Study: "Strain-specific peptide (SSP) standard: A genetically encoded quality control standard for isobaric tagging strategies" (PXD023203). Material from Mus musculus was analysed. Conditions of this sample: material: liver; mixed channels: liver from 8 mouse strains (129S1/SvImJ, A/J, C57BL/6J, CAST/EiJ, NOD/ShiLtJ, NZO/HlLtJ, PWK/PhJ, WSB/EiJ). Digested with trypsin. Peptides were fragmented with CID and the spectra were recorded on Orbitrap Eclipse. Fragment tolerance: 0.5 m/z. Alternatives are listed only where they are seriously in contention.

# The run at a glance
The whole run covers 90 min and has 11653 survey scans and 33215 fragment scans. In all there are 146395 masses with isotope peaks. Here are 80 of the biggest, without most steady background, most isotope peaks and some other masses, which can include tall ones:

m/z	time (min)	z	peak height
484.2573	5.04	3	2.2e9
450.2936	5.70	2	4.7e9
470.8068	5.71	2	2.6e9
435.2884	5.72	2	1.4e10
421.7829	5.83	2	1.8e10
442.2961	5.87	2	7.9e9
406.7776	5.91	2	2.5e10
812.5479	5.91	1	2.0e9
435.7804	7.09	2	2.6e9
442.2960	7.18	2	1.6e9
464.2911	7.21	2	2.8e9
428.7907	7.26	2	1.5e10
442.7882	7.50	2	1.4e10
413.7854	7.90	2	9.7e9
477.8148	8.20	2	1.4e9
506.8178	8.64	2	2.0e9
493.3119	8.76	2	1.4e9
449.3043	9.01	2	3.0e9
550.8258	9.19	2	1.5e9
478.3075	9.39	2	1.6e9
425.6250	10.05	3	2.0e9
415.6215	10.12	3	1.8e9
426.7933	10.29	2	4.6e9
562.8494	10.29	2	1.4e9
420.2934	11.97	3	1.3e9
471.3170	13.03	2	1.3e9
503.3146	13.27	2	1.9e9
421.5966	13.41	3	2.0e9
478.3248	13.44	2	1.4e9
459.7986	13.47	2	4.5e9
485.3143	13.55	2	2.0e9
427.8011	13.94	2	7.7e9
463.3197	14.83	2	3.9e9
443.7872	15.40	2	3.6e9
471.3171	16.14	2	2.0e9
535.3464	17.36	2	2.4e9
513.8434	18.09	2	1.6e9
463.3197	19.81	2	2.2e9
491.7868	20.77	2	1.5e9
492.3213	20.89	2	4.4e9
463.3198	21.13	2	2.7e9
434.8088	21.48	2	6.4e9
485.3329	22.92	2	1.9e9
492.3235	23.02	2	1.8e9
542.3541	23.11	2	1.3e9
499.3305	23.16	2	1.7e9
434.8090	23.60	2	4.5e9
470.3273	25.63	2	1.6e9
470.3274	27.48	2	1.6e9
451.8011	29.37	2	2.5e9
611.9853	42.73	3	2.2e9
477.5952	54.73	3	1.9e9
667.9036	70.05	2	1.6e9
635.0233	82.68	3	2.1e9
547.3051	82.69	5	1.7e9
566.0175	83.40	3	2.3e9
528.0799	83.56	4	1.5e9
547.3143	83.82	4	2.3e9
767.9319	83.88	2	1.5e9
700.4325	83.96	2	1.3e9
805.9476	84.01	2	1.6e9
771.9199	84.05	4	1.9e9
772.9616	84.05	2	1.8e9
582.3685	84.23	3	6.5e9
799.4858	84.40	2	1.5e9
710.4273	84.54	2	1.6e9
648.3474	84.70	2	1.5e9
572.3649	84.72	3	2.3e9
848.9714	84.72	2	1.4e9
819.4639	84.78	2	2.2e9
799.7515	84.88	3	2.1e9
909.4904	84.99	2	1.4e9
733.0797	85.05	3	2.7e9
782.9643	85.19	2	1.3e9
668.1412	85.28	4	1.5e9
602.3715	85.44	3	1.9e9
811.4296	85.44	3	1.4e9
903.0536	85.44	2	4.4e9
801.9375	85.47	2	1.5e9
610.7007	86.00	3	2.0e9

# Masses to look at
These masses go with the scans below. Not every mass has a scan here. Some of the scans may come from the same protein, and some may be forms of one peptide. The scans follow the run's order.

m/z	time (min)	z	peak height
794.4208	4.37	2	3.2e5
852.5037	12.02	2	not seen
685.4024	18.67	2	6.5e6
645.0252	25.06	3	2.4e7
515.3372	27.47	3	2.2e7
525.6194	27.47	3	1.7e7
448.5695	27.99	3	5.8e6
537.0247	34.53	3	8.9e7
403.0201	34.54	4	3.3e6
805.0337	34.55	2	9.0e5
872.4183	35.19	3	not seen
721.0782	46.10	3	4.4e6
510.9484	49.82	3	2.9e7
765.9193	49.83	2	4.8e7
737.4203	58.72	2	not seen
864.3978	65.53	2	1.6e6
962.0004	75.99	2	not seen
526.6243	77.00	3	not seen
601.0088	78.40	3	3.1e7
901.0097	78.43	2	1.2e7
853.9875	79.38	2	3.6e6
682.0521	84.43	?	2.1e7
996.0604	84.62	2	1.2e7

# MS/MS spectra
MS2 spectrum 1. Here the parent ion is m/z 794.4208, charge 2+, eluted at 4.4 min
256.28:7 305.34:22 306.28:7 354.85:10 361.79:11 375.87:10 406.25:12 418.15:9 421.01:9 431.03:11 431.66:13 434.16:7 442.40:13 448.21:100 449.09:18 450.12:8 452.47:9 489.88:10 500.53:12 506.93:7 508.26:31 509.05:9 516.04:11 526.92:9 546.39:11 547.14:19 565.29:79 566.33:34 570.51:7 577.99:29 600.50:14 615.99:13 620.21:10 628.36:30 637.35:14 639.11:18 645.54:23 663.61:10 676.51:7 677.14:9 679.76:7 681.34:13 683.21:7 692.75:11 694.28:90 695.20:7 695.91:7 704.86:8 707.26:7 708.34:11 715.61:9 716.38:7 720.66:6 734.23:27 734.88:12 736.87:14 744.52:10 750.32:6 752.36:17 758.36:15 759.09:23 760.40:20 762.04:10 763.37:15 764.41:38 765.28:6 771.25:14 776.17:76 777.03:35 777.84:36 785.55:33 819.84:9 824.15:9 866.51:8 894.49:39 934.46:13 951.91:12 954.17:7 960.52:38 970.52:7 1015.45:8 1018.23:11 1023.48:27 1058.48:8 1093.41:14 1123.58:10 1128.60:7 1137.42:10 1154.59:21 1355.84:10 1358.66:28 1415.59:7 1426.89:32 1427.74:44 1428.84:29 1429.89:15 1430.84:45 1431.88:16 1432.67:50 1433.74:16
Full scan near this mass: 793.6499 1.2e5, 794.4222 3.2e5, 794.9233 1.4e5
Fragment ions:
ion	m/z
a1	406.25
b1	434.16
y2	508.26
y3	565.29
y3 isotope	566.33
y8++	577.99
b3	628.36
y4-H2O	676.51
y4	694.28
y4 isotope	695.20
p-H2O++	785.55
b5	894.49
y6	960.52
b6	1023.48
y8	1154.59
Peptide: [TMTpro]-EGHHEEGGK[TMTpro]
ID confidence: near certain
Alternatives: none found
Source protein: High mobility group nucleosome-binding domain-containing protein 5 (Hmgn5, Q9JL35)

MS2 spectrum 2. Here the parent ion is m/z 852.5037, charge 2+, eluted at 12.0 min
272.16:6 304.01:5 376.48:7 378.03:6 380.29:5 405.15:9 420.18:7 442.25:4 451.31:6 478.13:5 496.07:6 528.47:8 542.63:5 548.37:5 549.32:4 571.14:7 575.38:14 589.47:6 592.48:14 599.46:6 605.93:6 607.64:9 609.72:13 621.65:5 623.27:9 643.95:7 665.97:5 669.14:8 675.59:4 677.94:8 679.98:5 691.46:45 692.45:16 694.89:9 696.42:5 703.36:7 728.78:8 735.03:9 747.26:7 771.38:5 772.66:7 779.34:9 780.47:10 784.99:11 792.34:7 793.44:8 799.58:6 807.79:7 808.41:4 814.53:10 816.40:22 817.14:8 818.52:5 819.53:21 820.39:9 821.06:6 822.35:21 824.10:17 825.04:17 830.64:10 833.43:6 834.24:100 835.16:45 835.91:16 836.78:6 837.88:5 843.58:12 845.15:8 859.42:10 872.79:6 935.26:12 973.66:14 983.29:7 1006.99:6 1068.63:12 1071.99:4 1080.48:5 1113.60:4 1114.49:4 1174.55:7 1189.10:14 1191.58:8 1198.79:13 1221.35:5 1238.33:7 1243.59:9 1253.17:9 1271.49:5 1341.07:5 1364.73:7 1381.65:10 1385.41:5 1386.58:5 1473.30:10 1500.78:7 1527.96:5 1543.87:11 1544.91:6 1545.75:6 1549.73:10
Fragment ions: no ion series assigned
Peptide: none found

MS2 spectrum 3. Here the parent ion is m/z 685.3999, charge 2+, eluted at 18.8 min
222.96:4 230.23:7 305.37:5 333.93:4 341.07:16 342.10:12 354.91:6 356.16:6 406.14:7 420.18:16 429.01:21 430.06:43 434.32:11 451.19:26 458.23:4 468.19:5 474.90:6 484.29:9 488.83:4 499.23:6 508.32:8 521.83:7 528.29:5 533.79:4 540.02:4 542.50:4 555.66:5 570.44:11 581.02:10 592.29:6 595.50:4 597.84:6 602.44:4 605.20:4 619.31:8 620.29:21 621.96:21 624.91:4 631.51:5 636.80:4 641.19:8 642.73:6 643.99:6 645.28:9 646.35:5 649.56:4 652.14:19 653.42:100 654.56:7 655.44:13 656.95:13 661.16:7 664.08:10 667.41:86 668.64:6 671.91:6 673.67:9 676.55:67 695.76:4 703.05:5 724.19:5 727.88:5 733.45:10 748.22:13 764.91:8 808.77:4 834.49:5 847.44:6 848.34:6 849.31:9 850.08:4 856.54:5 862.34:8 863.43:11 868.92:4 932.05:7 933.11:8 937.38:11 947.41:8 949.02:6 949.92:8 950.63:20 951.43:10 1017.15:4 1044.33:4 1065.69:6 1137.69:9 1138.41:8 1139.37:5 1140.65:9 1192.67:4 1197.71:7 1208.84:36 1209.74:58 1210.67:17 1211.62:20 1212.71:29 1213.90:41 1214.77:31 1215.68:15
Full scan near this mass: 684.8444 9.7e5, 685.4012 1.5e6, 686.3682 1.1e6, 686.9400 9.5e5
Fragment ions:
ion	m/z
b1	420.18
y1	451.19
y2	508.32
a3	592.29
b3	620.29
p-H2O++	676.55
b4	748.22
b5	862.34
y5	863.43
y6	950.63
y6 isotope	951.43
Peptide: [TMTpro]-DSLQNGK[TMTpro]
ID confidence: very likely
Alternatives: none found
Source protein: TLC domain-containing protein 4 (Tlcd4, Q8CGF5)

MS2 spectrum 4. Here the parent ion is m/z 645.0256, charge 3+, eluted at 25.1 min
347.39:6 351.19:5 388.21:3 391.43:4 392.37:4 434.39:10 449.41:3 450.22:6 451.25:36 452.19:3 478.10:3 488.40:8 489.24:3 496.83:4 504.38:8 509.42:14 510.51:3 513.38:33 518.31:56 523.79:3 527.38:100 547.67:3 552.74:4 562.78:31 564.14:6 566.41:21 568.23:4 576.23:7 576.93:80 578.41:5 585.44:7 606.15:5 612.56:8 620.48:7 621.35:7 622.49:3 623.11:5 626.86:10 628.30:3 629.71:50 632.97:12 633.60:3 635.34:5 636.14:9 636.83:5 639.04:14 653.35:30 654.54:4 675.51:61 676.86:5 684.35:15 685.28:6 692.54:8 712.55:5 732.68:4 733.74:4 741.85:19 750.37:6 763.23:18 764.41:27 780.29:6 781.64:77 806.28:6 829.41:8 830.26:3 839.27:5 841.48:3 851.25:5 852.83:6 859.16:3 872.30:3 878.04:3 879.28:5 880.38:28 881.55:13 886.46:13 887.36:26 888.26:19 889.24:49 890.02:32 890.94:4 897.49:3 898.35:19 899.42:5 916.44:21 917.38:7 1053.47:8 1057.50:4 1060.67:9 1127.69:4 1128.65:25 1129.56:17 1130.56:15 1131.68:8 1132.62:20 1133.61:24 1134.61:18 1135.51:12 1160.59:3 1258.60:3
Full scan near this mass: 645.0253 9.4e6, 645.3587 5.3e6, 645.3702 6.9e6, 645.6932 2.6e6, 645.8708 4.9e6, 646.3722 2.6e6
Fragment ions:
ion	m/z
b1 or y1-NH3	434.39
y1	451.25
y1 isotope	452.19
y6++	509.42
b7-H2O++	518.31
b7++	527.38
y7++	552.74
y2	566.41
b8++	576.93
y9++	629.71
y3-H2O	635.34
p-H2O+++	639.04
y3	653.35
y3 isotope	654.54
b3 or b10-H2O++	675.51
b10++	684.35
y11++	750.37
y4-NH3	764.41
y4	781.64
b5	829.41
b5 isotope	830.26
y5	880.38
y5 isotope	881.55
b6	916.44
b6 isotope	917.38
b7	1053.47
y9	1258.60
Peptide: [TMTpro]-ELQPGSHVQSDK[TMTpro]
ID confidence: near certain
Alternatives: none found
Source protein: Choline dehydrogenase, mitochondrial (Chdh, Q8BJ64)

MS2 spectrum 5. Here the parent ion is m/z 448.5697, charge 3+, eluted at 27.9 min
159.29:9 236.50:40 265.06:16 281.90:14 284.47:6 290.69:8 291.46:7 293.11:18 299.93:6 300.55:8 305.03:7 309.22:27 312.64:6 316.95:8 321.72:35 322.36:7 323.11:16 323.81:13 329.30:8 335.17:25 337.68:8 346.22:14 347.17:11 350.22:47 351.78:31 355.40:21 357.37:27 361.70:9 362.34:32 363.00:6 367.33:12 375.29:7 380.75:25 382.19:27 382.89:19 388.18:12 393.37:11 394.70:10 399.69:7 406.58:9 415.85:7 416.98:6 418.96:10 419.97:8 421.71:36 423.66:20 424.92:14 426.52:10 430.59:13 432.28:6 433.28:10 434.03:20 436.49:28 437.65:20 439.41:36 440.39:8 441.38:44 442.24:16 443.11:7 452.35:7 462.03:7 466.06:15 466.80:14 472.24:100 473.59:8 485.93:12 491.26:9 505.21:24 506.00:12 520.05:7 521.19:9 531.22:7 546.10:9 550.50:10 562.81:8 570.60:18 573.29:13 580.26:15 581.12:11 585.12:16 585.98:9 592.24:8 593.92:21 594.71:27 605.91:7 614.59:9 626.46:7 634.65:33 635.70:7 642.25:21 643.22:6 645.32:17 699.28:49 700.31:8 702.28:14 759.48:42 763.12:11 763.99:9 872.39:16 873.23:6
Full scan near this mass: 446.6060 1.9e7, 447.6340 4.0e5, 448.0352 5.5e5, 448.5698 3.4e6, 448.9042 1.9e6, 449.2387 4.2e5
Fragment ions:
ion	m/z
y4++	293.11
y5++	321.72
y2	335.17
y6++	350.22
b4++	351.78
b1	362.34
b2-H2O	441.38
b2-H2O isotope	442.24
y3	472.24
b7++	505.21
y5	642.25
y5 isotope	643.22
b3	645.32
y6	699.28
y6 isotope	700.31
b4	702.28
b5	759.48
b6	872.39
b6 isotope	873.23
Peptide: [TMTpro]-GPWGGIHC[Carbamidomethyl]R
ID confidence: near certain
Alternatives: none found
Source protein: Alanine--glyoxylate aminotransferase 2, mitochondrial (Agxt2, Q3UEG6)

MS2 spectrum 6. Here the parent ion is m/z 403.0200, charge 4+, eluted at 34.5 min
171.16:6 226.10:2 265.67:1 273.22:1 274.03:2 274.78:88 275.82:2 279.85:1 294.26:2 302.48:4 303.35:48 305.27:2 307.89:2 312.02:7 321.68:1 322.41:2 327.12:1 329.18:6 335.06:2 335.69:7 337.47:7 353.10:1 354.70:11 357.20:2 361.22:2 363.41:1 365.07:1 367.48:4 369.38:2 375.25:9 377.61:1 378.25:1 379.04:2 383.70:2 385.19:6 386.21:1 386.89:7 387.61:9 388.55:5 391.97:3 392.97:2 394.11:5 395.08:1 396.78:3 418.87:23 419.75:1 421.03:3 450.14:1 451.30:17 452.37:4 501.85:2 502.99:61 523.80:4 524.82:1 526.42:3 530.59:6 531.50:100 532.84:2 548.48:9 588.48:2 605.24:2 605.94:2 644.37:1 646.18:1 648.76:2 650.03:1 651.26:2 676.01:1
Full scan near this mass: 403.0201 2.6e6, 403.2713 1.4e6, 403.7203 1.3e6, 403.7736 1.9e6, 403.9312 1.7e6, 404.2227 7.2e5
Fragment ions:
ion	m/z
y2++	274.78
y3++	303.35
y5++	387.61
b2++	418.87
y1	451.30
y1 isotope	452.37
b4++	502.99
b5++	531.50
y2	548.48
Peptide: [TMTpro]-K[TMTpro]VPAGPK[TMTpro]
ID confidence: near certain
Alternatives: none found
Source protein: Large ribosomal subunit protein uL30 (Rpl7, P14148)

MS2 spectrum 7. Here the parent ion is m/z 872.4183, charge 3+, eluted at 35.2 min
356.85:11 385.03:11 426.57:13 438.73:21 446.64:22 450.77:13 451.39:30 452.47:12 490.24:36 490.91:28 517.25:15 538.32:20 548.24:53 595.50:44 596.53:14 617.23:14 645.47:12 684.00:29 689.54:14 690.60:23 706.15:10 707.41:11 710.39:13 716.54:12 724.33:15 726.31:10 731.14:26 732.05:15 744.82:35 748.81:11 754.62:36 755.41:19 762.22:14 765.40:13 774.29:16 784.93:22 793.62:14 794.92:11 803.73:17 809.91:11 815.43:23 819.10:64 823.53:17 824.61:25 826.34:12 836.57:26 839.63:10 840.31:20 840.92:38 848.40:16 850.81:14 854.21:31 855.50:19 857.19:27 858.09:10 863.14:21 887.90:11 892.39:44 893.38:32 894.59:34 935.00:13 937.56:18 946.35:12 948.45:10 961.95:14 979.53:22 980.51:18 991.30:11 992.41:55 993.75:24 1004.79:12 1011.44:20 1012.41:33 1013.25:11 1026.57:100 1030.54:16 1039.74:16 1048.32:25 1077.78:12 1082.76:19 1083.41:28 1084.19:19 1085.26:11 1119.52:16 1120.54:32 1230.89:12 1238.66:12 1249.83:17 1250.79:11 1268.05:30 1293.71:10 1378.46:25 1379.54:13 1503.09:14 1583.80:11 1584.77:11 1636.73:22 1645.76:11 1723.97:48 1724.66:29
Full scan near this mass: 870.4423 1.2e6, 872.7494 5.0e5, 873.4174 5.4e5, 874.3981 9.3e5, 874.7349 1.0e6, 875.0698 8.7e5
Fragment ions:
ion	m/z
y1	451.39
y1 isotope	452.47
y7++	490.24
y2	538.32
y3	595.50
y3 isotope	596.53
y10++	684.00
b4 or y4-NH3	707.41
y4	724.33
y11++	748.81
b11++	754.62
b12++	819.10
y6	892.39
b15-H2O++	937.56
y7	979.53
b7	992.41
b17++	1039.74
b8	1120.54
b10	1378.46
b10 isotope	1379.54
b12	1636.73
b13	1723.97
Peptide: [TMTpro]-EN[Deamidated]GTDAVQEEEESPAEGSK[TMTpro]
ID confidence: near certain
Alternatives: none found
Source protein: Hypoxia up-regulated protein 1 (Hyou1, Q9JKR6)

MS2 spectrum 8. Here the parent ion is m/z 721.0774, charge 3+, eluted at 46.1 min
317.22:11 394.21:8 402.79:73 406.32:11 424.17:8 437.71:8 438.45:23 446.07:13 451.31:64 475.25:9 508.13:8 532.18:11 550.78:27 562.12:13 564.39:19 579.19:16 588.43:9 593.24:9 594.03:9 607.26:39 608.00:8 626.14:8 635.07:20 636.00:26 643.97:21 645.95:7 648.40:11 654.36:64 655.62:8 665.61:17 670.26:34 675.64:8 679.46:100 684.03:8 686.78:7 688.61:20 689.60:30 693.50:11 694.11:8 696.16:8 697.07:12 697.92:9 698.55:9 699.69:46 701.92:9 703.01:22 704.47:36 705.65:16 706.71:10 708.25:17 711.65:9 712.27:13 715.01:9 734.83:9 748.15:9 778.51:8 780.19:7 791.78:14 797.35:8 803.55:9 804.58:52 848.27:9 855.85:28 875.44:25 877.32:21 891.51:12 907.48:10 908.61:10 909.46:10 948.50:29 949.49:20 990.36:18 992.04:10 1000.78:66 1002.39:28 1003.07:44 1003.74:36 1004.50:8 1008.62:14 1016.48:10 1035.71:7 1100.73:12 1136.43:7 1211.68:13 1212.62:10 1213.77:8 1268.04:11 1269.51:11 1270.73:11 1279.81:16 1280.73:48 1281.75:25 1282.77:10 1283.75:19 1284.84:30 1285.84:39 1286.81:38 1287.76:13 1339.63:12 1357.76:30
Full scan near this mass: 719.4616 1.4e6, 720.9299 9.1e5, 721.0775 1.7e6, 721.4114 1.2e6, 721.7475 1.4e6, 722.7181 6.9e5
Fragment ions:
ion	m/z
b3++	317.22
y4++	402.79
b5++	438.45
y1	451.31
b7++	550.78
y2	579.19
b8++	607.26
b9++	636.00
y9++	643.97
b10++	679.46
y4	804.58
b5	875.44
y5	891.51
y6	948.50
y6 isotope	949.49
b7	1100.73
b9	1270.73
b10	1357.76
Peptide: [TMTpro]-RGDLEPQLGSPQQK[TMTpro]
ID confidence: near certain
Alternatives: none found
Source protein: von Willebrand factor A domain-containing protein 8 (Vwa8, Q8CC88)

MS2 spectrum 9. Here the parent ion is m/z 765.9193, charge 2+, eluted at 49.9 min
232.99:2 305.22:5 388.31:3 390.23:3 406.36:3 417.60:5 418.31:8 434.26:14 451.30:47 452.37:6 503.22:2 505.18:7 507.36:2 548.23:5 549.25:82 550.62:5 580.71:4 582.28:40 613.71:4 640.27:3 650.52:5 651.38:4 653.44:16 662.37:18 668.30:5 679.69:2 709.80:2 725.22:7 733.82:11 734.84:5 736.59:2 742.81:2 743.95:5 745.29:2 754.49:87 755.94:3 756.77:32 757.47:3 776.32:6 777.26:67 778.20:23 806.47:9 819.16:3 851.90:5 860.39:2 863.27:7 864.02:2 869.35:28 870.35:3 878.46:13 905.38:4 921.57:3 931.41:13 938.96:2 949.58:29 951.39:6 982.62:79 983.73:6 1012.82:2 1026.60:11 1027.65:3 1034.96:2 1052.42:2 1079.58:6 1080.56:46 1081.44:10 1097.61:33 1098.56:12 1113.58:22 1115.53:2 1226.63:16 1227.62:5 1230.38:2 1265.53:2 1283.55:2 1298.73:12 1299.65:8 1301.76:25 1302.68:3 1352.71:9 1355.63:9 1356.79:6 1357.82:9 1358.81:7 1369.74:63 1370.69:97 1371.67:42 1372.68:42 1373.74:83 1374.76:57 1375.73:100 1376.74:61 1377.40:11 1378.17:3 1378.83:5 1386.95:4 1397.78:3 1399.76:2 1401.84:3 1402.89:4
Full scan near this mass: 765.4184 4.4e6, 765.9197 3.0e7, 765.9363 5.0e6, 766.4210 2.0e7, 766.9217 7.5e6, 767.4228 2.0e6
Fragment ions:
ion	m/z
a1	406.36
b1	434.26
y1	451.30
y1 isotope	452.37
b2	549.25
y2	582.28
y3	653.44
b3	662.37
y4	754.49
p-H2O++	756.77
b4	777.26
b4 isotope	778.20
b5-H2O	860.39
y5	869.35
y5 isotope	870.35
b5	878.46
b6-H2O	931.41
b6	949.58
y6	982.62
y6 isotope	983.73
y7-H2O	1079.58
b7	1080.56
b7 isotope	1081.44
y7	1097.61
y7 isotope	1098.56
Peptide: [TMTpro]-EDIDTAMK[TMTpro]
ID confidence: near certain
Alternatives: none found
Source protein: Hydroxyacyl-coenzyme A dehydrogenase, mitochondrial (Hadh, Q61425)

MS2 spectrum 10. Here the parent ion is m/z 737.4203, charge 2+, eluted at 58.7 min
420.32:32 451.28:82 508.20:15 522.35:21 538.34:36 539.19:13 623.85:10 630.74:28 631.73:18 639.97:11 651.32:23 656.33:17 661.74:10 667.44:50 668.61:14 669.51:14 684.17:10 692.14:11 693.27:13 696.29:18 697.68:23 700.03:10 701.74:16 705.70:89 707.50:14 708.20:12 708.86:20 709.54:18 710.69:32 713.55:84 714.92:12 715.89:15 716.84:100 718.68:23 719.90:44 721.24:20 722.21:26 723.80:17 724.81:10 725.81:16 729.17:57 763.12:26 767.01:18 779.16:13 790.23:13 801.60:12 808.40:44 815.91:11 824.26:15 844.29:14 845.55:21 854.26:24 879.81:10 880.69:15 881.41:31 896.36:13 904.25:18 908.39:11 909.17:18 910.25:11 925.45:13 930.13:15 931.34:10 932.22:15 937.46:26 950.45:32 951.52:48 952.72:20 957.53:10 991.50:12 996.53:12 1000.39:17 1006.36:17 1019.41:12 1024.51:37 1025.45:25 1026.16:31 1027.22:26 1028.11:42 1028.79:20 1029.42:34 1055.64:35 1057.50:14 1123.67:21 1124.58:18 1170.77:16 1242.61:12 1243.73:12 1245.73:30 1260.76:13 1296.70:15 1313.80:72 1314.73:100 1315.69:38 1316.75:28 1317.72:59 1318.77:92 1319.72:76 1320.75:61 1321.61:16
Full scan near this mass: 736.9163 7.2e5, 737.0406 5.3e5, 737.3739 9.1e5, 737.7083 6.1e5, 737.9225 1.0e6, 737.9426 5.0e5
Fragment ions: no ion series assigned
Peptide: not identified

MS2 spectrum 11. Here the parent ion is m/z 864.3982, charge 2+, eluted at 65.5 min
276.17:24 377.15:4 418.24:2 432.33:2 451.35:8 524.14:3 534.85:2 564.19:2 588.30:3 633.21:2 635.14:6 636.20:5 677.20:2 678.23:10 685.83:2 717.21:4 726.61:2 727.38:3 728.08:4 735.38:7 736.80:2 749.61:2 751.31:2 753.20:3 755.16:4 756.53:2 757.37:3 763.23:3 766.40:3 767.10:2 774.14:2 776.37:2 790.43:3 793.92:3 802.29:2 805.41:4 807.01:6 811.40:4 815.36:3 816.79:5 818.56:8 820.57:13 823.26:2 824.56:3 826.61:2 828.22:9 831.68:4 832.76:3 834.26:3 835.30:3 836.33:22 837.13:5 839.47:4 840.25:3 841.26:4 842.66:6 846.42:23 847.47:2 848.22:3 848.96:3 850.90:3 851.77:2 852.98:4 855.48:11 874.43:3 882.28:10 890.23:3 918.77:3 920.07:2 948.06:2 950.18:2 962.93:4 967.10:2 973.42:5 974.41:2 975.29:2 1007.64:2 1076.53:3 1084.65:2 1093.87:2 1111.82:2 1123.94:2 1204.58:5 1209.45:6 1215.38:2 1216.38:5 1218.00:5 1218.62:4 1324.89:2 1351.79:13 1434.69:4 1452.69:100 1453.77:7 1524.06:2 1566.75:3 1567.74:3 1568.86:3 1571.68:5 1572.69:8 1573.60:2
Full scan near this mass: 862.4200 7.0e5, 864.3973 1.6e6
Fragment ions:
ion	m/z
y2	276.17
y3	377.15
y4	524.14
a4	727.38
y6-H2O	735.38
p-H2O++	855.48
y8	973.42
y8 isotope	974.41
b7	1076.53
b8	1204.58
b9	1351.79
b10-H2O	1434.69
b10	1452.69
b10 isotope	1453.77
Peptide: [TMTpro]-YESAYGTQFTPC[Carbamidomethyl]
ID confidence: near certain
Alternatives: none found
Source protein: Trifunctional enzyme subunit alpha, mitochondrial (Hadha, Q8BMS1)

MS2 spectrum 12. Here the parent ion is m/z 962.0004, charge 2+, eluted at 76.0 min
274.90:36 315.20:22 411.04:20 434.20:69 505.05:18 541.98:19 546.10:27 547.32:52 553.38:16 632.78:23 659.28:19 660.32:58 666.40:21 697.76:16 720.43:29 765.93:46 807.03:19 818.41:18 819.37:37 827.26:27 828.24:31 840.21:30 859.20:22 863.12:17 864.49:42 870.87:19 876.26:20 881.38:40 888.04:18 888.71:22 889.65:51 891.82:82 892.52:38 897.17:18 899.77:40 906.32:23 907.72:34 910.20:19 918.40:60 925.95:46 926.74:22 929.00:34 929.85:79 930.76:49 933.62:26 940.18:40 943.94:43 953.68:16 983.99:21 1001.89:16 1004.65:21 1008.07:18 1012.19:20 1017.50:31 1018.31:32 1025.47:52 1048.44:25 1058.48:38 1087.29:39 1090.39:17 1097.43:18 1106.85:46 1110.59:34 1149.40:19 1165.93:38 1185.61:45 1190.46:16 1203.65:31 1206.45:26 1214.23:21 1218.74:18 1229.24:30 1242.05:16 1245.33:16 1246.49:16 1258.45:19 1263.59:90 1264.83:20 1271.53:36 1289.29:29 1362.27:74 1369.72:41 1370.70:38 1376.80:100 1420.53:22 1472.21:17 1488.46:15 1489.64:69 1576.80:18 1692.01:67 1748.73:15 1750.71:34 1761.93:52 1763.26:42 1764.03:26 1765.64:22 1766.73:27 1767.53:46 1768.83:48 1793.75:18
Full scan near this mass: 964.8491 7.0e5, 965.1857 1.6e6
Fragment ions:
ion	m/z
b1	434.20
b2	547.32
y11++	553.38
b3	660.32
y7	720.43
b5	818.41
y8	819.37
b6	889.65
y9	906.32
b7	1017.50
b9	1203.65
y12	1206.45
y13	1263.59
y14	1376.80
y15	1489.64
b13	1576.80
b14	1692.01
b15	1748.73
Peptide: [TMTpro]-EILGTAQSVGCNVDGR
ID confidence: near certain
Alternatives: none found
Source protein: Large ribosomal subunit protein uL11 (Rpl12, P35979)

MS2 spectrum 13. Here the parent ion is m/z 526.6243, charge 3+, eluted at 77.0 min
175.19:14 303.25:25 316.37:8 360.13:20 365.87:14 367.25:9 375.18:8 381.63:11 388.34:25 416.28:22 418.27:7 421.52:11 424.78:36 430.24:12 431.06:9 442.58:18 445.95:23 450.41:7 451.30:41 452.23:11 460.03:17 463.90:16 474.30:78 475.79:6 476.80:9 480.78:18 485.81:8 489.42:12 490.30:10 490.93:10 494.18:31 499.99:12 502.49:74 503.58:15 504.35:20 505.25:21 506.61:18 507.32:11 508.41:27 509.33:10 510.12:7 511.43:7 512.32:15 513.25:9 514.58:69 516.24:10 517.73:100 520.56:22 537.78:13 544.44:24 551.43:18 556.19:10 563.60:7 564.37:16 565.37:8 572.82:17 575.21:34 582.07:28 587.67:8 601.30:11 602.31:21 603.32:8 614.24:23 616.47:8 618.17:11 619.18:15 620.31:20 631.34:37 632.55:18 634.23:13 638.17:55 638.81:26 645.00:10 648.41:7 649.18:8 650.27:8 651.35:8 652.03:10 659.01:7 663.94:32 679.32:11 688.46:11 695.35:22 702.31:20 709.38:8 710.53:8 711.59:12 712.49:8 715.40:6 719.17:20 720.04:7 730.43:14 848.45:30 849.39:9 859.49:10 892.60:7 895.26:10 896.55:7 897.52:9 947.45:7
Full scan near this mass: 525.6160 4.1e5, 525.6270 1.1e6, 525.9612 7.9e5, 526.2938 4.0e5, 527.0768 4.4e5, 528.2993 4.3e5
Fragment ions:
ion	m/z
y1	175.19
y2	303.25
y5++	316.37
y6++	365.87
y3	416.28
b4++	424.78
y7++	430.24
b5++	474.30
b6++	517.73
y4	544.44
y9++ or b7-H2O++	572.82
b7++	582.07
b2-H2O	602.31
b2-H2O isotope	603.32
b2	620.31
y5	631.34
b8++	638.17
y6	730.43
b4	848.45
b4 isotope	849.39
y7	859.49
b5	947.45
Peptide: [TMTpro]-EWVEVSQLQR
ID confidence: near certain
Alternatives: none found
Source protein: 7-alpha-hydroxycholest-4-en-3-one 12-alpha-hydroxylase (Cyp8b1, O88962)

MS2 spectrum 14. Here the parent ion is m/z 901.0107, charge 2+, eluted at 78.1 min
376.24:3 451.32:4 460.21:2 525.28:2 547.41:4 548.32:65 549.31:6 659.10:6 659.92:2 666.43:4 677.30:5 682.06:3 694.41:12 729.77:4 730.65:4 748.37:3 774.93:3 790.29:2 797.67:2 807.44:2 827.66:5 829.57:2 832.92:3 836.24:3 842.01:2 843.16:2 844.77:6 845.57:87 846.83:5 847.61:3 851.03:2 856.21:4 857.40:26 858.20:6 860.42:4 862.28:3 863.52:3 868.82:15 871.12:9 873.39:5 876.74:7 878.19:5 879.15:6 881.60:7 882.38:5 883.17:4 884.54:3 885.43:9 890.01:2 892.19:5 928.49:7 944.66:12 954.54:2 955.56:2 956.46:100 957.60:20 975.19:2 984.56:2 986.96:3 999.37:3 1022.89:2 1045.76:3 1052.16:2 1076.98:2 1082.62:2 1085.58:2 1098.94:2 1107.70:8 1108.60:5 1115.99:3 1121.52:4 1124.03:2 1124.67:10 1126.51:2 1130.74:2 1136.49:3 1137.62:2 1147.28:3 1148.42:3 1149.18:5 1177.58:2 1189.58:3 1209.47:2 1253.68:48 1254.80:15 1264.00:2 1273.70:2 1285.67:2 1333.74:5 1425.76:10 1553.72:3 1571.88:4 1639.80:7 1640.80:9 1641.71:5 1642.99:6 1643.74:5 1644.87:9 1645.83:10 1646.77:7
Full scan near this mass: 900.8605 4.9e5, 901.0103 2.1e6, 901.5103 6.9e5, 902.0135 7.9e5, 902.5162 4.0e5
Fragment ions:
ion	m/z
b1	376.24
y1	451.32
b3	547.41
y2	548.32
y2 isotope	549.31
a4	666.43
b4	694.41
y5	845.57
b5	857.40
y6	944.66
b6	956.46
b6 isotope	957.60
y7	1107.70
y7 isotope	1108.60
b8	1124.67
b9	1253.68
b10-NH3	1333.74
y10	1425.76
Peptide: [TMTpro]-AGNFYVPAEPK[TMTpro]
ID confidence: near certain
Alternatives: none found
Source protein: Large ribosomal subunit protein uL30 (Rpl7, P14148)

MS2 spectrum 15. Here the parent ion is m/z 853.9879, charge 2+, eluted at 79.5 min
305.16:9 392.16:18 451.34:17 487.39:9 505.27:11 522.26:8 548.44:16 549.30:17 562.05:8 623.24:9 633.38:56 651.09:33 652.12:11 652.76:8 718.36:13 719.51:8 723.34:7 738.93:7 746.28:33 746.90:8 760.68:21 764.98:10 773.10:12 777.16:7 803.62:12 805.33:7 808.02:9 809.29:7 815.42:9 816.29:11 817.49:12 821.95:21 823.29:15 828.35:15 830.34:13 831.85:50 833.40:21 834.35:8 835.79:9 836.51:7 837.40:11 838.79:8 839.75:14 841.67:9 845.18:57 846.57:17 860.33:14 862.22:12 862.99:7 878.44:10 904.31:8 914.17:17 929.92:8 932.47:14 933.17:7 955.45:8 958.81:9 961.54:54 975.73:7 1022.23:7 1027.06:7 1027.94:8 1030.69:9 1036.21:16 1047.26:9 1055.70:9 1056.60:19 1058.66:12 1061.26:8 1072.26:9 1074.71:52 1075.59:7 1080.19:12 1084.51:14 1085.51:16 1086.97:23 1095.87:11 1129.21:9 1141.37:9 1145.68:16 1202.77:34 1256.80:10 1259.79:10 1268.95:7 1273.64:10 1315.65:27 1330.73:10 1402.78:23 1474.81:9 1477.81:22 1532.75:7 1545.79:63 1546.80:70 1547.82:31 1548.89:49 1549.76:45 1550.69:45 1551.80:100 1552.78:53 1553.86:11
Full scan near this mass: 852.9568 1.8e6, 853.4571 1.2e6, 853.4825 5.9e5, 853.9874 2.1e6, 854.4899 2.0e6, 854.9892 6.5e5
Fragment ions:
ion	m/z
b1	392.16
b2-H2O	487.39
b2	505.27
y5	562.05
y6 or b3	633.38
a4	718.36
y7	746.28
b5-NH3	830.34
p-H2O++	845.18
y8	860.33
y9	961.54
b7-H2O or y10-H2O	1056.60
y10 or b7	1074.71
b8	1145.68
y11	1202.77
b9	1259.79
y12	1315.65
b10	1330.73
b12	1532.75
Peptide: [TMTpro]-SLQITNIANATTR
ID confidence: near certain
Alternatives: none found
Source protein: Hydroxyacyl-coenzyme A dehydrogenase, mitochondrial (Hadh, Q61425)

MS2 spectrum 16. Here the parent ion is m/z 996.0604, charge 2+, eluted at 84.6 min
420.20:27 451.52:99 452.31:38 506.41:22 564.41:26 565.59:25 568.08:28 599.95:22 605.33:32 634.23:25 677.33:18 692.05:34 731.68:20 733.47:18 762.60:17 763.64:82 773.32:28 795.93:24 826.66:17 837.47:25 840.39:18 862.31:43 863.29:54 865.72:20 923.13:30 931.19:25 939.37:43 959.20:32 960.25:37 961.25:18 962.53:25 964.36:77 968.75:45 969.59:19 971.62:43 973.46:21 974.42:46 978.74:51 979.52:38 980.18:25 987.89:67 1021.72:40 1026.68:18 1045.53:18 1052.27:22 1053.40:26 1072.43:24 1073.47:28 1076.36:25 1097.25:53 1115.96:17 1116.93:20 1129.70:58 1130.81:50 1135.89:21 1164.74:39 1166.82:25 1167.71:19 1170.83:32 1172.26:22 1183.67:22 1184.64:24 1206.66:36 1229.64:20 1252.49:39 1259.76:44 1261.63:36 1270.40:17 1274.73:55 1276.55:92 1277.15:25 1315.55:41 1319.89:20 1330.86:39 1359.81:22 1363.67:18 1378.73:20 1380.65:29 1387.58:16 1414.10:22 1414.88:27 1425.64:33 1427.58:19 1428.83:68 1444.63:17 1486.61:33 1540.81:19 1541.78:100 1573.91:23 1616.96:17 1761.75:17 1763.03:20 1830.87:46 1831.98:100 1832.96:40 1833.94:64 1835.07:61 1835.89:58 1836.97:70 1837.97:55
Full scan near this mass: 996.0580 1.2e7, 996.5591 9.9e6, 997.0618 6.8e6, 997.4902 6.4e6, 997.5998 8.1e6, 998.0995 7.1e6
Fragment ions:
ion	m/z
y1	451.52
b2	506.41
y2	564.41
b3	634.23
b4	763.64
b5	862.31
y5	971.62
y7	1129.70
y7 isotope	1130.81
b8	1183.67
b11	1540.81
Peptide: [TMTpro]-NSQEVGTYMLLK[TMTpro]
ID confidence: very likely
Alternatives: none found
Source protein: Alanine--glyoxylate aminotransferase 2, mitochondrial (Agxt2, Q3UEG6)

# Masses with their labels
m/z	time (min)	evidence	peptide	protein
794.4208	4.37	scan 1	[TMTpro]-EGHHEEGGK[TMTpro]	Hmgn5
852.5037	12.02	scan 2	no label	-
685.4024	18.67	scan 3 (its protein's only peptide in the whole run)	[TMTpro]-DSLQNGK[TMTpro]	Tlcd4 (rests on one peptide)
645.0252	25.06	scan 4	[TMTpro]-ELQPGSHVQSDK[TMTpro]	Chdh
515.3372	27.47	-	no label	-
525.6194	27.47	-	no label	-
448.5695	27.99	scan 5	[TMTpro]-GPWGGIHC[Carbamidomethyl]R	Agxt2
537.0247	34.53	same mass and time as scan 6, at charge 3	[TMTpro]-K[TMTpro]VPAGPK[TMTpro]	Rpl7
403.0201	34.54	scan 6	[TMTpro]-K[TMTpro]VPAGPK[TMTpro]	Rpl7
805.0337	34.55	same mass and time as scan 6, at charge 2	[TMTpro]-K[TMTpro]VPAGPK[TMTpro]	Rpl7
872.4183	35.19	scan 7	[TMTpro]-EN[Deamidated]GTDAVQEEEESPAEGSK[TMTpro]	Hyou1
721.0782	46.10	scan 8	[TMTpro]-RGDLEPQLGSPQQK[TMTpro]	Vwa8
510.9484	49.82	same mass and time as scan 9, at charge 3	[TMTpro]-EDIDTAMK[TMTpro]	Hadh
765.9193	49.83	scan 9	[TMTpro]-EDIDTAMK[TMTpro]	Hadh
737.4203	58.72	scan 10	no label	-
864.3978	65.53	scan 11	[TMTpro]-YESAYGTQFTPC[Carbamidomethyl]	Hadha
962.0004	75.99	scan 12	[TMTpro]-EILGTAQSVGCNVDGR	Rpl12
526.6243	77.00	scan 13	[TMTpro]-EWVEVSQLQR	Cyp8b1
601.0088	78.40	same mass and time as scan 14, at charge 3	[TMTpro]-AGNFYVPAEPK[TMTpro]	Rpl7
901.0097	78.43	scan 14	[TMTpro]-AGNFYVPAEPK[TMTpro]	Rpl7
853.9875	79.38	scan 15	[TMTpro]-SLQITNIANATTR	Hadh
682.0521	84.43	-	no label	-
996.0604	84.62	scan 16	[TMTpro]-NSQEVGTYMLLK[TMTpro]	Agxt2

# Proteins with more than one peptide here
- Scans 5 and 16: 2 peptides of Alanine--glyoxylate aminotransferase 2, mitochondrial (Agxt2, Q3UEG6). These scans cover residues 233-241 and 405-416 of its 513 residues.
- Scans 6 and 14: 2 peptides of Large ribosomal subunit protein uL30 (Rpl7, P14148). These scans cover residues 21-27 and 100-110 of its 270 residues.
- Scans 9 and 15: 2 peptides of Hydroxyacyl-coenzyme A dehydrogenase, mitochondrial (Hadh, Q61425). These scans cover residues 150-162 and 242-249 of its 314 residues.